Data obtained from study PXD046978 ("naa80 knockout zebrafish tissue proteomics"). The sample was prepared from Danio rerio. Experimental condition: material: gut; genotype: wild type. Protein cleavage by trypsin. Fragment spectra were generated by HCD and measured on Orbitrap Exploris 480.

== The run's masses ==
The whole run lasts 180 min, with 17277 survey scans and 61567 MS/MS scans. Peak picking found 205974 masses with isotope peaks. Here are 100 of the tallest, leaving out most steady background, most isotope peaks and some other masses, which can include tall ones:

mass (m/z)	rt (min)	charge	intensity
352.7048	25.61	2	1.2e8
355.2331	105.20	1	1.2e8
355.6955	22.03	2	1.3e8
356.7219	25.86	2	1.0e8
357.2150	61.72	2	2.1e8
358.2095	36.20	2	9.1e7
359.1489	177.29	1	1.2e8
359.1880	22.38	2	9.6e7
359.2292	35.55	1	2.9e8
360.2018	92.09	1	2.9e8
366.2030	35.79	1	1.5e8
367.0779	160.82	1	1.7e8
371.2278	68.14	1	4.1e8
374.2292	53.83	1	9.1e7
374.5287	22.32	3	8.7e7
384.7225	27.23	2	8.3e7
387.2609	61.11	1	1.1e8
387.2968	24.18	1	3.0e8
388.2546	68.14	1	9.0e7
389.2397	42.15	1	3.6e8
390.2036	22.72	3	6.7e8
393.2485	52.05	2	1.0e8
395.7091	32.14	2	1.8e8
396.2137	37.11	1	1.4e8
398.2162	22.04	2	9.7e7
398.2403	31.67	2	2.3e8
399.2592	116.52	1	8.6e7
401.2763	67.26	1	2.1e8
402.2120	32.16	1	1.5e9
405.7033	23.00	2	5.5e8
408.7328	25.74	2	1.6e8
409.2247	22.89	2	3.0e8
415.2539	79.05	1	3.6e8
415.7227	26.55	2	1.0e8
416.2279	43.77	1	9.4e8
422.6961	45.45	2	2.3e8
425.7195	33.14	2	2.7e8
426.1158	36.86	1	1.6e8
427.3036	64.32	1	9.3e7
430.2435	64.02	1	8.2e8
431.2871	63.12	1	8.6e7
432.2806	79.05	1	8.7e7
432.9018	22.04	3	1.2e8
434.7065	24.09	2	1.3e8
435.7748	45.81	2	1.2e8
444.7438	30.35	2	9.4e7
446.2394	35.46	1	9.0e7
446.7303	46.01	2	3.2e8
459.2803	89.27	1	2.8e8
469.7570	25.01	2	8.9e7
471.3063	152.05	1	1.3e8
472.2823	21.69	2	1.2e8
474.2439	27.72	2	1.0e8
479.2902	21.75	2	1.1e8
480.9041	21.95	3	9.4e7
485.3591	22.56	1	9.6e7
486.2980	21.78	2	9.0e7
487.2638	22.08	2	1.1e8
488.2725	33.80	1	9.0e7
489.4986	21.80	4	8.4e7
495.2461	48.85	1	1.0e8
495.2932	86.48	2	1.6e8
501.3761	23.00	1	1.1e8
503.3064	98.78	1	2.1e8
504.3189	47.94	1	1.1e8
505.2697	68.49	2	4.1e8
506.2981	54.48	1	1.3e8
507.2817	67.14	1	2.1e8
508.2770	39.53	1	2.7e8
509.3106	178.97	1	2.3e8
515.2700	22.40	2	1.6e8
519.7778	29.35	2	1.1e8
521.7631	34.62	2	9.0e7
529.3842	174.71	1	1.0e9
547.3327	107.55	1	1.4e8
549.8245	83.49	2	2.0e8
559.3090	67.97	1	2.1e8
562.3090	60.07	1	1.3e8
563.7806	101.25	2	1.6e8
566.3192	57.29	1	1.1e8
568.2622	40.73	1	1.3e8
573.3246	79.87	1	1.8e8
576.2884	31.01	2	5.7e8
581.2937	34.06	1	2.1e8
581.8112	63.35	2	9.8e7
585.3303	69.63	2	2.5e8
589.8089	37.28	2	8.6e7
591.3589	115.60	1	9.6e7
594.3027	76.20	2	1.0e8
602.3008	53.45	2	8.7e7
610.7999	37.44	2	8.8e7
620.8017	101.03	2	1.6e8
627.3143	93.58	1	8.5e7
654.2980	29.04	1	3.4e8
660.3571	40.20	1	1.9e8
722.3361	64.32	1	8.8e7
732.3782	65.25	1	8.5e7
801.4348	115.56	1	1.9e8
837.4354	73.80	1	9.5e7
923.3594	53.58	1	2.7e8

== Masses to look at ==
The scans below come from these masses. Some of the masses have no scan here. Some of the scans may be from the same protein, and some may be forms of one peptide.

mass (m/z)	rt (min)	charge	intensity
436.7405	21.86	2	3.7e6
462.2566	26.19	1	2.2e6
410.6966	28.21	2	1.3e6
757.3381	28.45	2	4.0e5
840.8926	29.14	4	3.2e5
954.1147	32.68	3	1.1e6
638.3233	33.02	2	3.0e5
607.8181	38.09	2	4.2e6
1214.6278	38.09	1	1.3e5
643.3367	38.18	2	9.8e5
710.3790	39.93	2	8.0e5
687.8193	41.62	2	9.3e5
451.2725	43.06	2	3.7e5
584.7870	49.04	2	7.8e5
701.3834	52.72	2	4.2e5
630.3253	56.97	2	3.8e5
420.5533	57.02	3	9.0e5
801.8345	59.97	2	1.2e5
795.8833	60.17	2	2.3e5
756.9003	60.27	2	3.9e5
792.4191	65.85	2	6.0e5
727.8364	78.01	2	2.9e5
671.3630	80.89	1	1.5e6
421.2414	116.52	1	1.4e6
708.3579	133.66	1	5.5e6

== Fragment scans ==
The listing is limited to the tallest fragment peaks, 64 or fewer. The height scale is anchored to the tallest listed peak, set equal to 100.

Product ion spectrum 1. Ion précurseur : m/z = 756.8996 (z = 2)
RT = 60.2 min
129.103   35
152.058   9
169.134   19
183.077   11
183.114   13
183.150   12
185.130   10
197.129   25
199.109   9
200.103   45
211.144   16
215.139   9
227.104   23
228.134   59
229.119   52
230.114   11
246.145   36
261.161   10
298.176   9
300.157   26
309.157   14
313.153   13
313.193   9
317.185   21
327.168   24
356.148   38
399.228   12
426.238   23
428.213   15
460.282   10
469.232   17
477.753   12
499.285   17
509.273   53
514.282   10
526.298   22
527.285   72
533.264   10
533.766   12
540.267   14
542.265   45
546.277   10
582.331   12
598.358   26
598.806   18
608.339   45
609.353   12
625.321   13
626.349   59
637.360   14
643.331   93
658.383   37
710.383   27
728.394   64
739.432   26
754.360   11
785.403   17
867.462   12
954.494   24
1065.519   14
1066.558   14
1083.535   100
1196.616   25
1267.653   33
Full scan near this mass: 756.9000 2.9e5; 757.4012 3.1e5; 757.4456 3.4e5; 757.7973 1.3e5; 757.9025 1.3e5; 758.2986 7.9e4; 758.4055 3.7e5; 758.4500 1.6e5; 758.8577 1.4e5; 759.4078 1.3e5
Peaks accounted for:
| m/z | ion |
|---|---|
| 1083.535 | b10 |
| 728.394 | b7 |
| 228.134 | y2-H2O |
| 509.273 | b5-NH3 |
| 229.119 | y2-NH3 |
| 200.103 | internal AQ |
| 542.265 | b10 2+ |
| 356.148 | internal PEE |
| 246.145 | y2 |
| 1267.653 | b12 |
| 710.383 | b7-H2O |
| 300.157 | y3-NH3 |
| 197.129 | internal PV |
| 1196.616 | b11 |
| 954.494 | b9 |
| 227.104 | internal PE |
| 526.298 | b5 |
| 317.185 | y3 |
| 169.134 | internal PV-CO |
| 598.806 | b11 2+ |
| 469.232 | b9-NH3 2+ |
| 785.403 | y7 |
| 1065.519 | b10-H2O |
| 540.267 | internal PEEIA |
| 313.153 | b3-NH3 |
| 625.321 | b12-H2O 2+ |
| 477.753 | b9 2+ |
| 533.766 | b10-H2O 2+ 13C |
| 185.130 | internal IA |
| 533.264 | b10-H2O 2+ |
| 199.109 | internal TP |
| 298.176 | internal PVT |
Proposed sequence: NSKPVTTPEEIAQV
Match confidence: 90%

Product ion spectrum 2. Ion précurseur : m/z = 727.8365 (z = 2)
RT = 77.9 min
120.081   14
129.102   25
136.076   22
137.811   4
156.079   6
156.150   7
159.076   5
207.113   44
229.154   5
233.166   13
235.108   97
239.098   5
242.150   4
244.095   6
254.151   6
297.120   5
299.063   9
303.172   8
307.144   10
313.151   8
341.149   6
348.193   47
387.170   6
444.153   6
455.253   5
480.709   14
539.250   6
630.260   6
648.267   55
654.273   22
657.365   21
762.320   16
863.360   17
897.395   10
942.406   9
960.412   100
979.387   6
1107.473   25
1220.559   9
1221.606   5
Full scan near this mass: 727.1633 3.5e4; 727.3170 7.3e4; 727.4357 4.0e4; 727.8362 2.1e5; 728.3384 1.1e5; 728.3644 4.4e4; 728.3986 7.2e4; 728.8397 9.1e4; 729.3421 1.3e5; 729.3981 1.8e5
Peaks accounted for:
| m/z | ion |
|---|---|
| 960.412 | y8 |
| 235.108 | b2 |
| 648.267 | y5 |
| 348.193 | b3 |
| 207.113 | a2 |
| 1107.473 | y9 |
| 129.102 | y1-H2O |
| 654.273 | internal PTNPED |
| 136.076 | immonium Y |
| 863.360 | y7 |
| 762.320 | y6 |
| 120.081 | immonium F |
| 480.709 | y8 2+ |
| 307.144 | y2 |
| 942.406 | y8-H2O |
| 1220.559 | y10 |
| 313.151 | internal PTN |
| 539.250 | internal PTNPE |
| 630.260 | y5-H2O |
Proposed sequence: AYLFPTNPEDC[Carbamidomethyl]K
Match confidence: 99%

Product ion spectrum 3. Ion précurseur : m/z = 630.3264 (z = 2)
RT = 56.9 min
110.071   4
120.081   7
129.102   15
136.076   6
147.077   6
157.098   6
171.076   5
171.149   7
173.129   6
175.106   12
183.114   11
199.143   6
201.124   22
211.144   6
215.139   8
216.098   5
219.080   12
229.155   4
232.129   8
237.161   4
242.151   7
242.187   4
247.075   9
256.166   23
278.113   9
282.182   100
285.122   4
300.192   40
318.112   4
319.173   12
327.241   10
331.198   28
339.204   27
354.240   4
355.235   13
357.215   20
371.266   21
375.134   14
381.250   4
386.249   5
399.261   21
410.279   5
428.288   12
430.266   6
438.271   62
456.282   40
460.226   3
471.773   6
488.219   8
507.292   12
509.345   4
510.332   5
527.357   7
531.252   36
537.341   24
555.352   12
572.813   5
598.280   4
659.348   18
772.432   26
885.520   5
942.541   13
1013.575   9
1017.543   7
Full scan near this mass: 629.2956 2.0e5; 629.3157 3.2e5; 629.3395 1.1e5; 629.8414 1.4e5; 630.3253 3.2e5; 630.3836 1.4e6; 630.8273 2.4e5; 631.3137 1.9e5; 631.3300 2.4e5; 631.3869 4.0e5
Peaks accounted for:
| m/z | ion |
|---|---|
| 531.252 | y5 |
| 772.432 | y7 |
| 659.348 | y6 |
| 375.134 | b4 |
| 942.541 | y9 |
| 355.235 | internal AGLL |
| 219.080 | a2 |
| 319.173 | y3 |
| 507.292 | y10 2+ |
| 247.075 | b2 |
| 1013.575 | y10 |
| 488.219 | b5 |
| 242.151 | internal AGL |
| 471.773 | y9 2+ |
| 885.520 | y8 |
| 572.813 | y11 2+ |
| 318.112 | b3 |
| 460.226 | a5 |
Proposed sequence: DMAGLLKPDSGR
Match confidence: 99%

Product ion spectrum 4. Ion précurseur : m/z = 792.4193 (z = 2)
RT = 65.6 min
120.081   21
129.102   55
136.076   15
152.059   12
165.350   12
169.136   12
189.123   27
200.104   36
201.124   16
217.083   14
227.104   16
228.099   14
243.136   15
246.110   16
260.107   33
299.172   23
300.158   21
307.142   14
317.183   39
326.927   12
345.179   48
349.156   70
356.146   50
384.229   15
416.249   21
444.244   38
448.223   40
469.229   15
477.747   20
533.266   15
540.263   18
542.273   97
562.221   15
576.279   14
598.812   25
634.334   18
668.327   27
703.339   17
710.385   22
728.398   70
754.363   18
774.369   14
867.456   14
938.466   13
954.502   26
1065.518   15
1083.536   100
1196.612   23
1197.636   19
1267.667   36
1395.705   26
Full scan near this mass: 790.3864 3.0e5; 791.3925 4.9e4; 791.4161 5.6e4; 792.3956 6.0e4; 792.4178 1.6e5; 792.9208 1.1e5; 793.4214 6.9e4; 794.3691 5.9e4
Compared with scan 1, this peptide measures about 71.04 Da heavier. Shared peaks include scan 1's b7, b9, b9 2+, b10, b10 2+, b11, b11 2+ and b12. Moved by the same mass: scan 1's y2 to 317.183 (y3 here).
Peaks accounted for:
| m/z | ion |
|---|---|
| 1083.536 | b10 |
| 542.273 | b10 2+ |
| 728.398 | b7 |
| 356.146 | internal PEE |
| 317.183 | y3 |
| 200.104 | internal AQ |
| 1267.667 | b12 |
| 189.123 | y2 |
| 668.327 | internal PEEIAQ |
| 1395.705 | b13 |
| 954.502 | b9 |
| 598.812 | b11 2+ |
| 1196.612 | b11 |
| 299.172 | y3-H2O |
| 710.385 | b7-H2O |
| 300.158 | y3-NH3 |
| 477.747 | b9 2+ |
| 634.334 | b12 2+ |
| 201.124 | internal VT |
| 227.104 | internal PE |
| 469.229 | b9-NH3 2+ |
| 533.266 | b10-H2O 2+ |
| 243.136 | internal EI |
| 1065.518 | b10-H2O |
Proposed sequence: NSKPVTTPEEIAQVA
Match confidence: 90%

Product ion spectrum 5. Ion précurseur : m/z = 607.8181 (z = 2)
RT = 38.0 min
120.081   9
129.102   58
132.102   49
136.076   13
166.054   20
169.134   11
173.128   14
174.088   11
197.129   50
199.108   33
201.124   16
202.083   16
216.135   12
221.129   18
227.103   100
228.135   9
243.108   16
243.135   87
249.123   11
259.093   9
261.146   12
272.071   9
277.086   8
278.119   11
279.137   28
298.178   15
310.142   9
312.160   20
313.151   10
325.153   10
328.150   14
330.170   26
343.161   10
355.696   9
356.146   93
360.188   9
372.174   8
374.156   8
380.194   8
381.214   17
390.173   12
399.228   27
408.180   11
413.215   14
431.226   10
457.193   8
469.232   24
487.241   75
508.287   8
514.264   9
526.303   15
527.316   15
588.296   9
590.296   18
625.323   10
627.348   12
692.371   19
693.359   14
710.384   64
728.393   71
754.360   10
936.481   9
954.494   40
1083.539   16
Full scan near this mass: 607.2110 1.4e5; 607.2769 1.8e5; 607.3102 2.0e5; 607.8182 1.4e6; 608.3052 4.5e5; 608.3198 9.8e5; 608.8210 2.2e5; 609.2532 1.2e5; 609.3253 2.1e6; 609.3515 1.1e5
Against scan 1, this peptide measures about 298.16 Da lighter. The peaks in common include that scan's b5, b7, b9 and b10. Moved by the same mass: scan 1's y7 to 487.241 (y4 here).
Peaks accounted for:
| m/z | ion |
|---|---|
| 356.146 | internal PEE |
| 243.135 | y2-H2O |
| 487.241 | y4 |
| 728.393 | b7 |
| 710.384 | b7-H2O |
| 132.102 | y1 |
| 954.494 | b9 |
| 399.228 | internal PVTT |
| 469.232 | y4-H2O |
| 1083.539 | b10 |
| 202.083 | b2 |
| 298.178 | internal PVT |
| 526.303 | b5 |
| 328.150 | internal TPE |
| 261.146 | y2 |
| 627.348 | b6 |
| 174.088 | a2 |
| 313.151 | b3-NH3 |
| 625.323 | internal PVTTPE |
| 588.296 | y5 |
| 355.696 | b7-H2O 2+ |
| 936.481 | b9-H2O |
| 310.142 | internal TPE-H2O |
| 508.287 | b5-H2O |
| 457.193 | internal TPEE |
| 372.174 | y3-H2O |
Proposed sequence: NSKPVTTPEEI
Match confidence: 99%

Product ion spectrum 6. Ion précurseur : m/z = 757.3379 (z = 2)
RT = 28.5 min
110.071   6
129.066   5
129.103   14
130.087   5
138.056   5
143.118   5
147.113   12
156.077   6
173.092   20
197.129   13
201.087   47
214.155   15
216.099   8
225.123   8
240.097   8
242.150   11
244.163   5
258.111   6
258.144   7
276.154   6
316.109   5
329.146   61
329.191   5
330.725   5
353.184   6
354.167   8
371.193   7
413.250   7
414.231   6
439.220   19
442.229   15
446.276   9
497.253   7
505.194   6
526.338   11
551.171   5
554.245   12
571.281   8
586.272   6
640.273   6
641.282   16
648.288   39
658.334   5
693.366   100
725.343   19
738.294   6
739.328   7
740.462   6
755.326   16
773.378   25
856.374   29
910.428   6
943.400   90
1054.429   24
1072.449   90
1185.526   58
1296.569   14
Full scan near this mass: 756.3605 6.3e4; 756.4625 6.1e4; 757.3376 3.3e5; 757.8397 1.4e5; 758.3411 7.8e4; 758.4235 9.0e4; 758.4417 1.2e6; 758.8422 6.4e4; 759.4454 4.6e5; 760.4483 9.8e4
Peaks accounted for:
| m/z | ion |
|---|---|
| 1072.449 | y9 |
| 943.400 | y8 |
| 329.146 | b3 |
| 1185.526 | y10 |
| 201.087 | b2 |
| 648.288 | y11-H2O 2+ |
| 856.374 | y7 |
| 1054.429 | y9-H2O |
| 173.092 | a2 |
| 439.220 | y3 |
| 641.282 | y5 |
| 755.326 | y6 |
| 214.155 | internal QL-CO |
| 442.229 | b4 |
| 1296.569 | y11-NH3 |
| 129.103 | y1-H2O |
| 147.113 | y1 |
| 554.245 | y4 |
| 242.150 | internal QL |
| 240.097 | internal EQ-H2O |
| 216.099 | internal TN |
| 571.281 | b5 |
| 258.144 | y2-H2O |
| 371.193 | internal EQL |
| 353.184 | internal EQL-H2O |
| 738.294 | y6-NH3 |
| 258.111 | internal EQ |
| 276.154 | y2 |
| 130.087 | y1-NH3 |
Proposed sequence: AEQLESTNSDYEK
Match confidence: 99%

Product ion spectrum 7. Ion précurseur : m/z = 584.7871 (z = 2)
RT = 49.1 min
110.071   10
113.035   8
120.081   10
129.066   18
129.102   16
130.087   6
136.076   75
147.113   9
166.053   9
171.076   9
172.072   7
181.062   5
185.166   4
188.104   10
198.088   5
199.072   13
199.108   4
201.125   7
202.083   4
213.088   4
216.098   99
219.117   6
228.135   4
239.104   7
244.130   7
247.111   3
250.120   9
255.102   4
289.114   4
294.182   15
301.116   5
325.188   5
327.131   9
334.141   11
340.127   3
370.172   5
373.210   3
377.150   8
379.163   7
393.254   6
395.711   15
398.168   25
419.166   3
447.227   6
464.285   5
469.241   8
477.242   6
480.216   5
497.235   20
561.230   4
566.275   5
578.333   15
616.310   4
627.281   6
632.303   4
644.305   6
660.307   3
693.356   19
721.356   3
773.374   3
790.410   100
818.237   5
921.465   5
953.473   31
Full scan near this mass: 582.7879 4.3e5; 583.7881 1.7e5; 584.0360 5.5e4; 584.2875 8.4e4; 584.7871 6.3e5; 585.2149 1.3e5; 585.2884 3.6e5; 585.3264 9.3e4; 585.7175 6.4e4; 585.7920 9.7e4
Peaks accounted for:
| m/z | ion |
|---|---|
| 790.410 | y7 |
| 216.098 | b2 |
| 136.076 | immonium Y |
| 953.473 | y8 |
| 398.168 | internal PDNA |
| 497.235 | internal PDNAV |
| 693.356 | y6 |
| 129.102 | y1-H2O |
| 294.182 | y2 |
| 395.711 | y7 2+ |
| 578.333 | y5 |
| 199.072 | b2-NH3 |
| 120.081 | immonium F |
| 188.104 | a2 |
| 147.113 | y1 |
| 327.131 | internal PDN |
| 379.163 | b3 |
| 477.242 | y8 2+ |
| 644.305 | internal PDNAVF |
| 393.254 | y3 |
| 130.087 | y1-NH3 |
| 198.088 | b2-H2O |
| 301.116 | internal DNA |
| 464.285 | y4 |
| 213.088 | internal PD |
Proposed sequence: TNYPDNAVFK
Match confidence: 99%

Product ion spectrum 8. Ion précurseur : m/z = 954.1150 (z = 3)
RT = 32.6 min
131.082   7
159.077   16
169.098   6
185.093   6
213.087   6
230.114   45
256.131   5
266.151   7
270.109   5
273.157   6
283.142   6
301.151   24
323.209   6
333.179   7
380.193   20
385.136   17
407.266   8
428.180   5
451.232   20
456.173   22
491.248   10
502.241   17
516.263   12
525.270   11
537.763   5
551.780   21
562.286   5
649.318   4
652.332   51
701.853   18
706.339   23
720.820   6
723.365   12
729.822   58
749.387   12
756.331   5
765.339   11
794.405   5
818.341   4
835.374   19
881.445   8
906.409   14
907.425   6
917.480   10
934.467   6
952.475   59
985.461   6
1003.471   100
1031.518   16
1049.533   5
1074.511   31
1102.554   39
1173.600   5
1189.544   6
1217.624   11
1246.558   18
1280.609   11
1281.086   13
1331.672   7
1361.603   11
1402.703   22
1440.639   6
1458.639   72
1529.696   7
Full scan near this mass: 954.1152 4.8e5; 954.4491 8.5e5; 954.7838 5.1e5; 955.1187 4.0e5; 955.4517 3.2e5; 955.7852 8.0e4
Peaks accounted for:
| m/z | ion |
|---|---|
| 1003.471 | y11 |
| 1458.639 | y16 |
| 952.475 | b10 |
| 729.822 | y16 2+ |
| 652.332 | internal PPKEEA |
| 230.114 | b3 |
| 1074.511 | y12 |
| 301.151 | b4 |
| 706.339 | y8 |
| 1402.703 | b15 |
| 456.173 | internal PDGDA |
| 451.232 | internal PPANA |
| 380.193 | b5-H2O |
| 835.374 | y9 |
| 1246.558 | y14 |
| 701.853 | b15 2+ |
| 502.241 | y11 2+ |
| 385.136 | internal PDGD |
| 159.077 | b2 |
| 1031.518 | b11-H2O |
| 906.409 | y10 |
| 516.263 | b11-H2O 2+ |
| 1280.609 | y27 2+ |
| 1361.603 | y15 |
| 1217.624 | b13 |
| 525.270 | b11 2+ |
| 765.339 | y17 2+ |
| 491.248 | y5 |
| 881.445 | b9 |
| 1331.672 | b14 |
| 333.179 | y3 |
| 266.151 | internal APP |
| 1529.696 | y17 |
| 131.082 | a2 |
| 1189.544 | y13 |
| 283.142 | b4-H2O |
| 1440.639 | y16-H2O |
| 720.820 | y16-H2O 2+ |
| 213.087 | internal PD |
| 934.467 | b10-H2O |
| 273.157 | a4 |
| 323.209 | internal PPK |
| 169.098 | internal AP |
| 985.461 | y11-H2O |
| 185.093 | internal PD-CO |
| 562.286 | y6 |
| 270.109 | internal PDG |
| 537.763 | y12 2+ |
| 756.331 | y17-H2O 2+ |
| 1049.533 | b11 |
| 649.318 | y7 |
Proposed sequence: SAAAPPKEEAPPANAPDGDAPAEGSASAGEK
Match confidence: 99%

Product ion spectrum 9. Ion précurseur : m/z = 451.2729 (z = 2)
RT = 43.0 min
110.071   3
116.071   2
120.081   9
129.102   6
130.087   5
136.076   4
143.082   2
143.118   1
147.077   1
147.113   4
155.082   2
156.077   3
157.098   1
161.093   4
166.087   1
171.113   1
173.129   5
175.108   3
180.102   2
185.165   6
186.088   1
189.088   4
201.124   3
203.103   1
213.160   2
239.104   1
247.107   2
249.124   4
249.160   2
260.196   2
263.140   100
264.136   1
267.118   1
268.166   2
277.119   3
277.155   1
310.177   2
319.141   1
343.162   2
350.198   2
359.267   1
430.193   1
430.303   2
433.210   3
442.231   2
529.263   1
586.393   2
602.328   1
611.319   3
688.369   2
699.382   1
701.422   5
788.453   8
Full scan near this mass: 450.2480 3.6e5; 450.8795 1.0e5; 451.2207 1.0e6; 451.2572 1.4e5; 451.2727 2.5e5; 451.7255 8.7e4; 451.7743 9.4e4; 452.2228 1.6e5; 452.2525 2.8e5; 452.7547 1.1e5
Peaks accounted for:
| m/z | ion |
|---|---|
| 788.453 | y8 |
| 129.102 | y1-H2O |
| 130.087 | y1-NH3 |
| 173.129 | a2 |
| 701.422 | y7 |
| 147.113 | y1 |
| 201.124 | b2 |
| 586.393 | y6 |
| 260.196 | y2 |
| 430.303 | y4 |
| 359.267 | y3 |
Proposed sequence: LSDGVAVIK
Match confidence: 98%

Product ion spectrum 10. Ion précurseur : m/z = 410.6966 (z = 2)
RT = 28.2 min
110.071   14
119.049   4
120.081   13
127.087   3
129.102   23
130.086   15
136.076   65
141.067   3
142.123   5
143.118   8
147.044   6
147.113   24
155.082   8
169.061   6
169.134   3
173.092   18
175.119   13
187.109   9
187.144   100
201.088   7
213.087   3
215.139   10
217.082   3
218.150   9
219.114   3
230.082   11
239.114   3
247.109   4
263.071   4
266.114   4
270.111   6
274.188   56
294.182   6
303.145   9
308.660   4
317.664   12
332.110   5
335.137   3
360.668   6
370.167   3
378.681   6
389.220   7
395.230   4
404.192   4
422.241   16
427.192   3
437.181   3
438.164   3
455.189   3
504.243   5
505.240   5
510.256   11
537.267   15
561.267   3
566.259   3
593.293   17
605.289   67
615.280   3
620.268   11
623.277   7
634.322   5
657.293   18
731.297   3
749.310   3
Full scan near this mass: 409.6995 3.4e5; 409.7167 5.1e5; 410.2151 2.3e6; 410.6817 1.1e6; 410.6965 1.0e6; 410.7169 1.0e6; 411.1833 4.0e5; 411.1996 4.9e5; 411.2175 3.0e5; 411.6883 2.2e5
Peaks accounted for:
| m/z | ion |
|---|---|
| 147.113 | y1 |
| 129.102 | y1-H2O |
| 422.241 | y4 |
| 537.267 | y5 |
| 130.086 | y1-NH3 |
| 120.081 | immonium F |
| 317.664 | y6 2+ |
| 218.150 | y2 |
| 169.061 | b2-H2O |
| 634.322 | y6 |
| 308.660 | y6-H2O 2+ |
| 266.114 | b3-H2O |
| 438.164 | b5-H2O |
Proposed sequence: EGPDGFAK
Match confidence: 90%

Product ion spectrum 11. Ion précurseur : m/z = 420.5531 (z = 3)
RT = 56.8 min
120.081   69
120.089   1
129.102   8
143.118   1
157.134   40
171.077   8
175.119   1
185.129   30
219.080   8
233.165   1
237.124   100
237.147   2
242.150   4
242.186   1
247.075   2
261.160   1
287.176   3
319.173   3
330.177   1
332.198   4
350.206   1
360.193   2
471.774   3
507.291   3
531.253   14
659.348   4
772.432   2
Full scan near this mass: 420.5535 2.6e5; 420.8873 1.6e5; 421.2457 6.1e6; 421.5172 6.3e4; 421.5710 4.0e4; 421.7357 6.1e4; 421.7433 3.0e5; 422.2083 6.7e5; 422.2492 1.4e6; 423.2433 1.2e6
Same neutral mass as scan 3, at another charge and at about the same time. Shared peaks include that scan's b2, y3, y5, y6, y7, y9 2+ and y10 2+.
Peaks accounted for:
| m/z | ion |
|---|---|
| 531.253 | y5 |
| 219.080 | a2 |
| 659.348 | y6 |
| 319.173 | y3 |
| 507.291 | y10 2+ |
| 471.774 | y9 2+ |
| 247.075 | b2 |
| 772.432 | y7 |
| 330.177 | y6 2+ |
| 175.119 | y1 |
Proposed sequence: DMAGLLKPDSGR
Match confidence: 90%

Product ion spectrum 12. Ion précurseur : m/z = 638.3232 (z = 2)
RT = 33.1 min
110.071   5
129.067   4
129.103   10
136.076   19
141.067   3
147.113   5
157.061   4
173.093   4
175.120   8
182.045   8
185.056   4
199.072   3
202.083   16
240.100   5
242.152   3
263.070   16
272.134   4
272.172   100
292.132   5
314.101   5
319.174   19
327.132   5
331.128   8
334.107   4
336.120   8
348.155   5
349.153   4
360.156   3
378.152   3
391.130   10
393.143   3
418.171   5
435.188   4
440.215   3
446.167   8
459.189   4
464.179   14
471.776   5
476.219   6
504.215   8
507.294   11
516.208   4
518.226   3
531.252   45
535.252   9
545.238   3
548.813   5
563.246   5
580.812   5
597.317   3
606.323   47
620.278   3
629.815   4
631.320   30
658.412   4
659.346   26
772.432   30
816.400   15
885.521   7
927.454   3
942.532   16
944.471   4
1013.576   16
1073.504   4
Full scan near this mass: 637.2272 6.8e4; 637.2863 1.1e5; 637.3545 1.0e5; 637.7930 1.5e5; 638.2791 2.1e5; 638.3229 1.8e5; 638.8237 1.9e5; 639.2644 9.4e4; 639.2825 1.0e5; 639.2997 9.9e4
Compared with scan 3, the neutral mass is about 15.99 Da heavier. Shared peaks include that scan's y5, y6, y7, y8, y9, y9 2+, y10 and y10 2+. Shifted by that mass, divided by the ion's charge: that scan's b2 to 263.070, b3 to 334.107, b4 to 391.130, b5 to 504.215, y11 2+ to 580.812.
Peaks accounted for:
| m/z | ion |
|---|---|
| 606.323 | prec-CH4SO 2+ |
| 531.252 | y5 |
| 772.432 | y7 |
| 659.346 | y6 |
| 319.174 | y3 |
| 263.070 | b2 |
| 942.532 | y9 |
| 1013.576 | y10 |
| 507.294 | y10 2+ |
| 391.130 | b4 |
| 504.215 | b5 |
| 175.120 | y1 |
| 885.521 | y8 |
| 476.219 | a5 |
| 580.812 | y11 2+ |
| 471.776 | y9 2+ |
| 327.132 | b4-CH4SO |
| 548.813 | y11-CH4SO 2+ |
| 334.107 | b3 |
| 629.815 | prec-NH3 2+ |
| 199.072 | b2-CH4SO |
| 242.152 | internal AGL |
| 440.215 | b5-CH4SO |
Proposed sequence: DM[Oxidation]AGLLKPDSGR
Match confidence: 99%

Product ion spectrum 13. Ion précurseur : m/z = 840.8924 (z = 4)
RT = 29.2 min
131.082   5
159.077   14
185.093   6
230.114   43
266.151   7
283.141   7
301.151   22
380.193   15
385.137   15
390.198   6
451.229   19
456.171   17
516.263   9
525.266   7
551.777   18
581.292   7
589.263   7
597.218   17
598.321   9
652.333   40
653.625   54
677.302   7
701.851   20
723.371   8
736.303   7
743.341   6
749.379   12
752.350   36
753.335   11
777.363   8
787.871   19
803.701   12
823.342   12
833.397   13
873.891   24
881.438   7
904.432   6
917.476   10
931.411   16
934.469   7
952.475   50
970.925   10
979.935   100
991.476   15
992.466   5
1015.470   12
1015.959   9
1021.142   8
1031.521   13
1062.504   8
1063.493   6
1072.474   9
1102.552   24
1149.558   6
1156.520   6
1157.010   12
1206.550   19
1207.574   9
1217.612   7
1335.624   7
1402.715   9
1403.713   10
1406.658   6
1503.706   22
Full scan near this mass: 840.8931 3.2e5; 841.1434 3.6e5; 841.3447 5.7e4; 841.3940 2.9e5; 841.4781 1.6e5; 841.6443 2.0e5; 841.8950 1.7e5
Relative to scan 8, the neutral mass is about 500.22 Da heavier. The peaks in common include that scan's b3, b4, b9, b10, b11 2+, b13, b15 and b15 2+. Moved by the same mass: scan 8's y3 to 833.397 (y7 here), y5 to 991.476 (y9 here), y6 to 1062.504 (y10 here), y7 to 1149.558 (y11 here), y8 to 1206.550 (y12 here).
Peaks accounted for:
| m/z | ion |
|---|---|
| 979.935 | y20 2+ |
| 653.625 | y20 3+ |
| 952.475 | b10 |
| 230.114 | b3 |
| 652.333 | internal PPKEEA |
| 752.350 | y15 2+ |
| 873.891 | y18 2+ |
| 1503.706 | y15 |
| 301.151 | b4 |
| 701.851 | b15 2+ |
| 787.871 | y16 2+ |
| 1206.550 | y12 |
| 451.229 | internal PPANA |
| 456.171 | internal PDGDA |
| 931.411 | y19 2+ |
| 380.193 | b5-H2O |
| 385.137 | internal PDGD |
| 991.476 | y9 |
| 159.077 | b2 |
| 1031.521 | b11-H2O |
| 833.397 | y7 |
| 1015.470 | y21 2+ |
| 803.701 | y25 3+ |
| 1403.713 | b15 13C |
| 970.925 | y20-H2O 2+ |
| 1402.715 | b15 |
| 516.263 | b11-H2O 2+ |
| 1072.474 | y22 2+ |
| 1062.504 | y10 |
| 1217.612 | b13 |
| 1335.624 | y13 |
| 881.438 | b9 |
| 677.302 | y21 3+ |
| 934.469 | b10-H2O |
| 525.266 | b11 2+ |
| 283.141 | b4-H2O |
| 266.151 | internal APP |
| 581.292 | internal PPKEE |
| 1149.558 | y11 |
| 743.341 | y15-H2O 2+ |
| 390.198 | y3 |
| 1156.520 | y24 2+ |
| 904.432 | y8 |
| 1406.658 | y14 |
| 131.082 | a2 |
Proposed sequence: SAAAPPKEEAPPANAPDGDAPAEGSASAGEKENEK
Match confidence: 99%

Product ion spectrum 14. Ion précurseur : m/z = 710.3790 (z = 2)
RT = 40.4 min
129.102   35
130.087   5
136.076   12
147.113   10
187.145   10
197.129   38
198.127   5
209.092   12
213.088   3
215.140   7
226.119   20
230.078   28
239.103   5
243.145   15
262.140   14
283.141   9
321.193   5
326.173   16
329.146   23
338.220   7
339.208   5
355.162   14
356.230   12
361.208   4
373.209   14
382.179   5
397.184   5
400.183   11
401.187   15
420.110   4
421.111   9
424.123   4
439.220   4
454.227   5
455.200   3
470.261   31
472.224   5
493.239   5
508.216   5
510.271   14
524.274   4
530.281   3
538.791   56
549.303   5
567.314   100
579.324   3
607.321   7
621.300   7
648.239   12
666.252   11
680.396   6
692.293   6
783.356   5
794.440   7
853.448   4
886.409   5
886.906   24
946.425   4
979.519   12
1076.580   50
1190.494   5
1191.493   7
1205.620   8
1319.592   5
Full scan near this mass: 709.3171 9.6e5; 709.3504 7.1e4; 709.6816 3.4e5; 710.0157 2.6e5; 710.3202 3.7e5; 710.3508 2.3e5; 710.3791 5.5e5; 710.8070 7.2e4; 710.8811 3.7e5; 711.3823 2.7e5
Peaks accounted for:
| m/z | ion |
|---|---|
| 567.314 | y5 |
| 538.791 | y10 2+ |
| 1076.580 | y10 |
| 197.129 | b2-H2O |
| 129.102 | y1-H2O |
| 470.261 | y4 |
| 326.173 | b3-H2O |
| 373.209 | y3 |
| 510.271 | internal PGQNL |
| 979.519 | y9 |
| 187.145 | a2 |
| 147.113 | y1 |
| 283.141 | internal PGQ |
| 1205.620 | y11 |
| 794.440 | y7 |
| 607.321 | internal PGQNLP |
| 215.140 | b2 |
| 680.396 | y6 |
| 397.184 | internal PGQN |
| 130.087 | y1-NH3 |
| 549.303 | y5-H2O |
| 853.448 | b8 |
| 530.281 | y10-NH3 2+ |
Proposed sequence: LTEPGQNLPPPEK
Match confidence: 99%

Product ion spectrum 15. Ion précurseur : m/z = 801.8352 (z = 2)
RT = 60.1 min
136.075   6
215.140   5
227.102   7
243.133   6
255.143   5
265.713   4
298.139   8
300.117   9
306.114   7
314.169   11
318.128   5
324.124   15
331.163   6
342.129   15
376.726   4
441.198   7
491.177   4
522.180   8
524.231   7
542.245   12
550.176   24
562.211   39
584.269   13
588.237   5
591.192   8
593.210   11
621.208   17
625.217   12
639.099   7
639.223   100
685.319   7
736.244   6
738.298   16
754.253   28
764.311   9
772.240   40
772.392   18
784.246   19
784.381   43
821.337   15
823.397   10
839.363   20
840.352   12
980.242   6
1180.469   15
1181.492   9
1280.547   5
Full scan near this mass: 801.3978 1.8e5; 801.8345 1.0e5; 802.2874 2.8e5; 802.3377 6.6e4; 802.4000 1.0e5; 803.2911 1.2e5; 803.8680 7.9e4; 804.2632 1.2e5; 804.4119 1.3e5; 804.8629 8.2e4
Peaks accounted for:
| m/z | ion |
|---|---|
| 839.363 | b8 |
| 738.298 | b7 |
| 821.337 | b8-H2O |
| 324.124 | b3 |
| 1180.469 | b11 |
| 625.217 | b6 |
| 764.311 | y7 |
| 306.114 | b3-H2O |
| 524.231 | b10-H2O 2+ |
Proposed sequence: DAHGDEITPEDVM[Oxidation]SA
Match confidence: 80%

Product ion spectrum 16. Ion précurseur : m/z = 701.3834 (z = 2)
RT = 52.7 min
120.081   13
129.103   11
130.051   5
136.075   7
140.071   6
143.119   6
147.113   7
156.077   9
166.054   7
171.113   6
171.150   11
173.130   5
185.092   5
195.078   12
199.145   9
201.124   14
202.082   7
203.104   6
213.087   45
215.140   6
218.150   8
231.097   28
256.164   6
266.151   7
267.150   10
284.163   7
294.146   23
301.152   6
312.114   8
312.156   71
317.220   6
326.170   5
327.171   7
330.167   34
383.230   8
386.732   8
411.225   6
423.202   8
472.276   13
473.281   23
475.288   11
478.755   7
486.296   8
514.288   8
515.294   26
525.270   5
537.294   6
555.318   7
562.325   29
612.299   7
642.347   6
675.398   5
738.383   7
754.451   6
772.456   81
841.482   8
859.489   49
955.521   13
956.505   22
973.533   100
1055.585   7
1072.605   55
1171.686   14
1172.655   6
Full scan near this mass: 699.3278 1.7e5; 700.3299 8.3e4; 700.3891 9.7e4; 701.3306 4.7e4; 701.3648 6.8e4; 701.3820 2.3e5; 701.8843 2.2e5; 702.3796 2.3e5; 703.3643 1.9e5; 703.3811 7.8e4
Peaks accounted for:
| m/z | ion |
|---|---|
| 973.533 | y10 |
| 772.456 | y8 |
| 312.156 | b3-H2O |
| 1072.605 | y11 |
| 859.489 | y9 |
| 213.087 | b2-H2O |
| 330.167 | b3 |
| 562.325 | y6 |
| 231.097 | b2 |
| 956.505 | y10-NH3 |
| 1171.686 | y12 |
| 201.124 | y2-NH3 |
| 955.521 | y10-H2O |
| 129.103 | y1-H2O |
| 475.288 | y5 |
| 171.150 | internal VV-CO |
| 199.145 | internal VV |
| 386.732 | y8 2+ |
| 841.482 | y9-H2O |
| 218.150 | y2 |
| 612.299 | b6-H2O |
| 147.113 | y1 |
| 202.082 | internal NS |
| 1055.585 | y11-NH3 |
| 478.755 | y10-NH3 2+ |
| 555.318 | internal PISGTV |
| 171.113 | internal VA |
| 301.152 | internal VNS |
| 754.451 | y8-H2O |
| 317.220 | y3 |
| 203.104 | a2 |
| 143.119 | internal VA-CO |
| 411.225 | b4-H2O |
| 185.092 | internal SP |
| 525.270 | b5-H2O |
| 675.398 | y7 |
Proposed sequence: ETVVNSPISGTVAK
Match confidence: 99%

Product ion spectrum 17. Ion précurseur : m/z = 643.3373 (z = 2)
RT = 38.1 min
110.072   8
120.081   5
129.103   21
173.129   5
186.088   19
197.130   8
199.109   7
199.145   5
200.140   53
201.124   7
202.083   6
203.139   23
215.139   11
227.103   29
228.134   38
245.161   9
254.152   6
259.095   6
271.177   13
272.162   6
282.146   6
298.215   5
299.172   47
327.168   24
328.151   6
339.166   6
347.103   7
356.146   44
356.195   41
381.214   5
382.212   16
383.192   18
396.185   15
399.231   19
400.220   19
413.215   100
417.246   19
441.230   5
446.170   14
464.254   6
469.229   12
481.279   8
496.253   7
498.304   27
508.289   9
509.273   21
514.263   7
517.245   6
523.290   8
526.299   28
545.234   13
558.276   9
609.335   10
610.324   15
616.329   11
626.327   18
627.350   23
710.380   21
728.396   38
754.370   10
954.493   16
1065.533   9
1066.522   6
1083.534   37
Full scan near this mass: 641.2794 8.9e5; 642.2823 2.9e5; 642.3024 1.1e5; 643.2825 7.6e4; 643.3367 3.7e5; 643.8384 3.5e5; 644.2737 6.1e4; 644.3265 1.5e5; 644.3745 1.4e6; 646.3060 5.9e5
Relative to scan 5, this peptide measures about 71.04 Da heavier. The peaks in common include scan 5's b2, b5, b6, b7, b9 and b10. Shifted by that mass: scan 5's y1 to 203.139 (y2 here), y4 to 558.276 (y5 here).
Peaks accounted for:
| m/z | ion |
|---|---|
| 356.146 | internal PEE |
| 728.396 | b7 |
| 1083.534 | b10 |
| 526.299 | b5 |
| 498.304 | a5 |
| 627.350 | b6 |
| 203.139 | y2 |
| 509.273 | b5-NH3 |
| 710.380 | b7-H2O |
| 954.493 | b9 |
| 610.324 | b6-NH3 |
| 469.229 | internal PEEI |
| 609.335 | b6-H2O |
| 508.289 | b5-H2O |
| 558.276 | y5 |
| 1065.533 | b10-H2O |
| 328.151 | internal TPE |
| 202.083 | b2 |
Proposed sequence: NSKPVTTPEEIA
Match confidence: 99%

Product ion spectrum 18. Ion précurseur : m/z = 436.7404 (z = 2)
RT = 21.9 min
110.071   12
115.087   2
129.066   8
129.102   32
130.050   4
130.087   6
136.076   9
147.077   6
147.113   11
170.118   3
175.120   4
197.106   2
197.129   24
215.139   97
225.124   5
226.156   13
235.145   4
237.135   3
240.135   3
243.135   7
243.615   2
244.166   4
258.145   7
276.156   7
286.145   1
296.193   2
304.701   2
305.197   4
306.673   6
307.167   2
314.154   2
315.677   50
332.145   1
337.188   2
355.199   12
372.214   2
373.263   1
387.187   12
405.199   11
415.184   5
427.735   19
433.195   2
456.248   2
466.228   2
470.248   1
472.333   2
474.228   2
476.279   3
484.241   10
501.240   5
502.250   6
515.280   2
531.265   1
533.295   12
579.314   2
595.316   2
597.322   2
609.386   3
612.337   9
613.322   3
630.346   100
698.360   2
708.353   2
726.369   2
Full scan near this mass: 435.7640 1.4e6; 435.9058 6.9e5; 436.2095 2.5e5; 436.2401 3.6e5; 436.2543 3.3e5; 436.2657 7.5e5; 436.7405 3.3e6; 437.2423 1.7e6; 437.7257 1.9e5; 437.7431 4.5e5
Peaks accounted for:
| m/z | ion |
|---|---|
| 630.346 | y5 |
| 215.139 | a2 |
| 315.677 | y5 2+ |
| 129.102 | y1-H2O |
| 427.735 | prec-H2O 2+ |
| 226.156 | internal PK |
| 533.295 | y4 |
| 387.187 | y3-H2O |
| 355.199 | internal PKE |
| 405.199 | y3 |
| 147.113 | y1 |
| 484.241 | internal PKEE |
| 612.337 | y5-H2O |
| 243.135 | b2 |
| 276.156 | y2 |
| 258.145 | y2-H2O |
| 130.087 | y1-NH3 |
| 306.673 | y5-H2O 2+ |
| 225.124 | b2-H2O |
| 613.322 | y5-NH3 |
| 515.280 | y4-H2O |
| 337.188 | internal PKE-H2O |
| 726.369 | b6 |
| 579.314 | b5-H2O |
| 597.322 | b5 |
| 307.167 | y5-NH3 2+ |
| 708.353 | b6-H2O |
Proposed sequence: EIPKEEK
Match confidence: 99%

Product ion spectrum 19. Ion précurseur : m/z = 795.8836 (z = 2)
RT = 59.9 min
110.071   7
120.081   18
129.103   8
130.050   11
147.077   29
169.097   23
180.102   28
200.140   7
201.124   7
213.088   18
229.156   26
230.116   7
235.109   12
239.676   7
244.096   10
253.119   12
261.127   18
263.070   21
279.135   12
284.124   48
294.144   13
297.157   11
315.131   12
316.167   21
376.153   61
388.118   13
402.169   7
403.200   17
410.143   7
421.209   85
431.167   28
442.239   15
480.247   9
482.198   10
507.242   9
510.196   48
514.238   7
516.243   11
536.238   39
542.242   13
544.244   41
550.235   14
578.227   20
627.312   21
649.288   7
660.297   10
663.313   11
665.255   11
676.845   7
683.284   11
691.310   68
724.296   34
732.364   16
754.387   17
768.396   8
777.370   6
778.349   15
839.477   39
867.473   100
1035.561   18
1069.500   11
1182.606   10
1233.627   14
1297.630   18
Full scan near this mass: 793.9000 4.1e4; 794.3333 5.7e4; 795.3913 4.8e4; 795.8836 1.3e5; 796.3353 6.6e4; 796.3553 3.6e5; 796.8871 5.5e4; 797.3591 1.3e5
Peaks accounted for:
| m/z | ion |
|---|---|
| 867.473 | b9 |
| 839.477 | a9 |
| 724.296 | y6 |
| 147.077 | y1 |
| 578.227 | internal PAM[Oxidation]DF |
| 1297.630 | b13 |
| 1035.561 | b11 |
| 120.081 | immonium F |
| 754.387 | b8 |
| 442.239 | b4 |
| 1233.627 | b13-CH4SO |
| 294.144 | y2 |
| 130.050 | y1-NH3 |
| 1182.606 | b12 |
| 660.297 | y6-CH4SO |
| 201.124 | a2 |
| 410.143 | internal M[Oxidation]DF |
Proposed sequence: VEGRPGASLPAM[Oxidation]DFQ
Match confidence: 99%

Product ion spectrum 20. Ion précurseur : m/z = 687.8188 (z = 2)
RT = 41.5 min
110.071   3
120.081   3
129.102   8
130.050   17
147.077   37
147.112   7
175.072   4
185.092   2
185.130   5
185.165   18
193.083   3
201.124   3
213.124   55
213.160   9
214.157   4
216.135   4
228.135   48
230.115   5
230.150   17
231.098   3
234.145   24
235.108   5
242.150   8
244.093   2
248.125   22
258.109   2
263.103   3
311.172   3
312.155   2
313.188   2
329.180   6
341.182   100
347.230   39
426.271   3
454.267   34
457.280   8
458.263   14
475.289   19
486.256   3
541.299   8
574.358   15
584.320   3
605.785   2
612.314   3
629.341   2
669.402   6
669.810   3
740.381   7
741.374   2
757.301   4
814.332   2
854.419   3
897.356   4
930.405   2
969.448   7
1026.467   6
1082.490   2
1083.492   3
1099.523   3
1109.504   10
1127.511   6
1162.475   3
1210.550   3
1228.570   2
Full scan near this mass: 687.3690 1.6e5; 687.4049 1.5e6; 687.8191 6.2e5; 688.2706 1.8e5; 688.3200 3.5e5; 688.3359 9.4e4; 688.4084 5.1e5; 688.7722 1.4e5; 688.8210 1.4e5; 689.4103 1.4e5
Peaks accounted for:
| m/z | ion |
|---|---|
| 147.077 | y1 |
| 248.125 | y2 |
| 185.165 | a2 |
| 130.050 | y1-NH3 |
| 1109.504 | b10-H2O |
| 213.160 | b2 |
| 740.381 | b6 |
| 969.448 | b8 |
| 1026.467 | b9 |
| 1127.511 | b10 |
| 230.115 | y2-H2O |
| 584.320 | a5 |
| 1210.550 | b11-H2O |
| 120.081 | immonium F |
| 110.071 | immonium H |
| 1162.475 | y10 |
| 612.314 | b5 |
| 231.098 | y2-NH3 |
| 854.419 | b7 |
| 1099.523 | a10 |
| 1228.570 | b11 |
| 605.785 | b11-H2O 2+ |
Proposed sequence: LVFDHQNDGTTQ
Match confidence: 99%

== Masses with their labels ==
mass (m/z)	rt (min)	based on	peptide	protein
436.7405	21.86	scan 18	EIPKEEK	hspd1
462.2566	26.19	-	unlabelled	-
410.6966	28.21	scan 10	EGPDGFAK	pcxa
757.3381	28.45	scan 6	AEQLESTNSDYEK	hspd1
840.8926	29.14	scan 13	SAAAPPKEEAPPANAPDGDAPAEGSASAGEKENEK	hp1bp3
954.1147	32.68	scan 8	SAAAPPKEEAPPANAPDGDAPAEGSASAGEK	hp1bp3
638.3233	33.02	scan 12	DM[Oxidation]AGLLKPDSGR	pcxa
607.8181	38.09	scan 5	NSKPVTTPEEI	hspd1
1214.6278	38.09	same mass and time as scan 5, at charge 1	NSKPVTTPEEI	hspd1
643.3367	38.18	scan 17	NSKPVTTPEEIA	hspd1
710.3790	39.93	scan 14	LTEPGQNLPPPEK	lman1
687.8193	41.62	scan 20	LVFDHQNDGTTQ	lman1
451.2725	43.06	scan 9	LSDGVAVIK	hspd1
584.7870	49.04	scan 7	TNYPDNAVFK	pcxa
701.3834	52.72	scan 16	ETVVNSPISGTVAK	pcxa
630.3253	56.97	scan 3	DMAGLLKPDSGR	pcxa
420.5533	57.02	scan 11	DMAGLLKPDSGR	pcxa
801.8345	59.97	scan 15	DAHGDEITPEDVM[Oxidation]SA (uncertain)	pcxa, if the peptide is right
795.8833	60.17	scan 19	VEGRPGASLPAM[Oxidation]DFQ	pcxa
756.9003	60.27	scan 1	NSKPVTTPEEIAQV	hspd1
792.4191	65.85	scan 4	NSKPVTTPEEIAQVA	hspd1
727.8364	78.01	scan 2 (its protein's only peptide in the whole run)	AYLFPTNPEDC[Carbamidomethyl]K	dhcr7 (rests on one peptide)
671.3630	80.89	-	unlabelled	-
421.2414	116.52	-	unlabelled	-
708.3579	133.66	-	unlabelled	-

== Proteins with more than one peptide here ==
- Scans 1, 4, 5, 6, 9, 17 and 18: 7 peptides of 60 kDa heat shock protein, mitochondrial (hspd1, Q803B0). These scans cover residues 158-172, 375-387, 397-405 and 548-554 of its 575 residues.
- Scans 3, 7, 10, 11, 12, 16 and 19: 5 peptides of Pyruvate carboxylase (pcxa, A0A0R4IFJ4). These scans cover residues 550-557, 654-663, 744-755, 976-990 and 1148-1161 of its 1181 residues. Scan 15 may belong here too.
- Scans 8 and 13: 2 peptides of Heterochromatin protein 1-binding protein 3 (hp1bp3, A0A8M1NV21). These scans cover residues 6-40 of its 549 residues.
- Scans 14 and 20: 2 peptides of Protein ERGIC-53 precursor (lman1, A0AB13A3S9). These scans cover residues 167-178 and 260-272 of its 503 residues.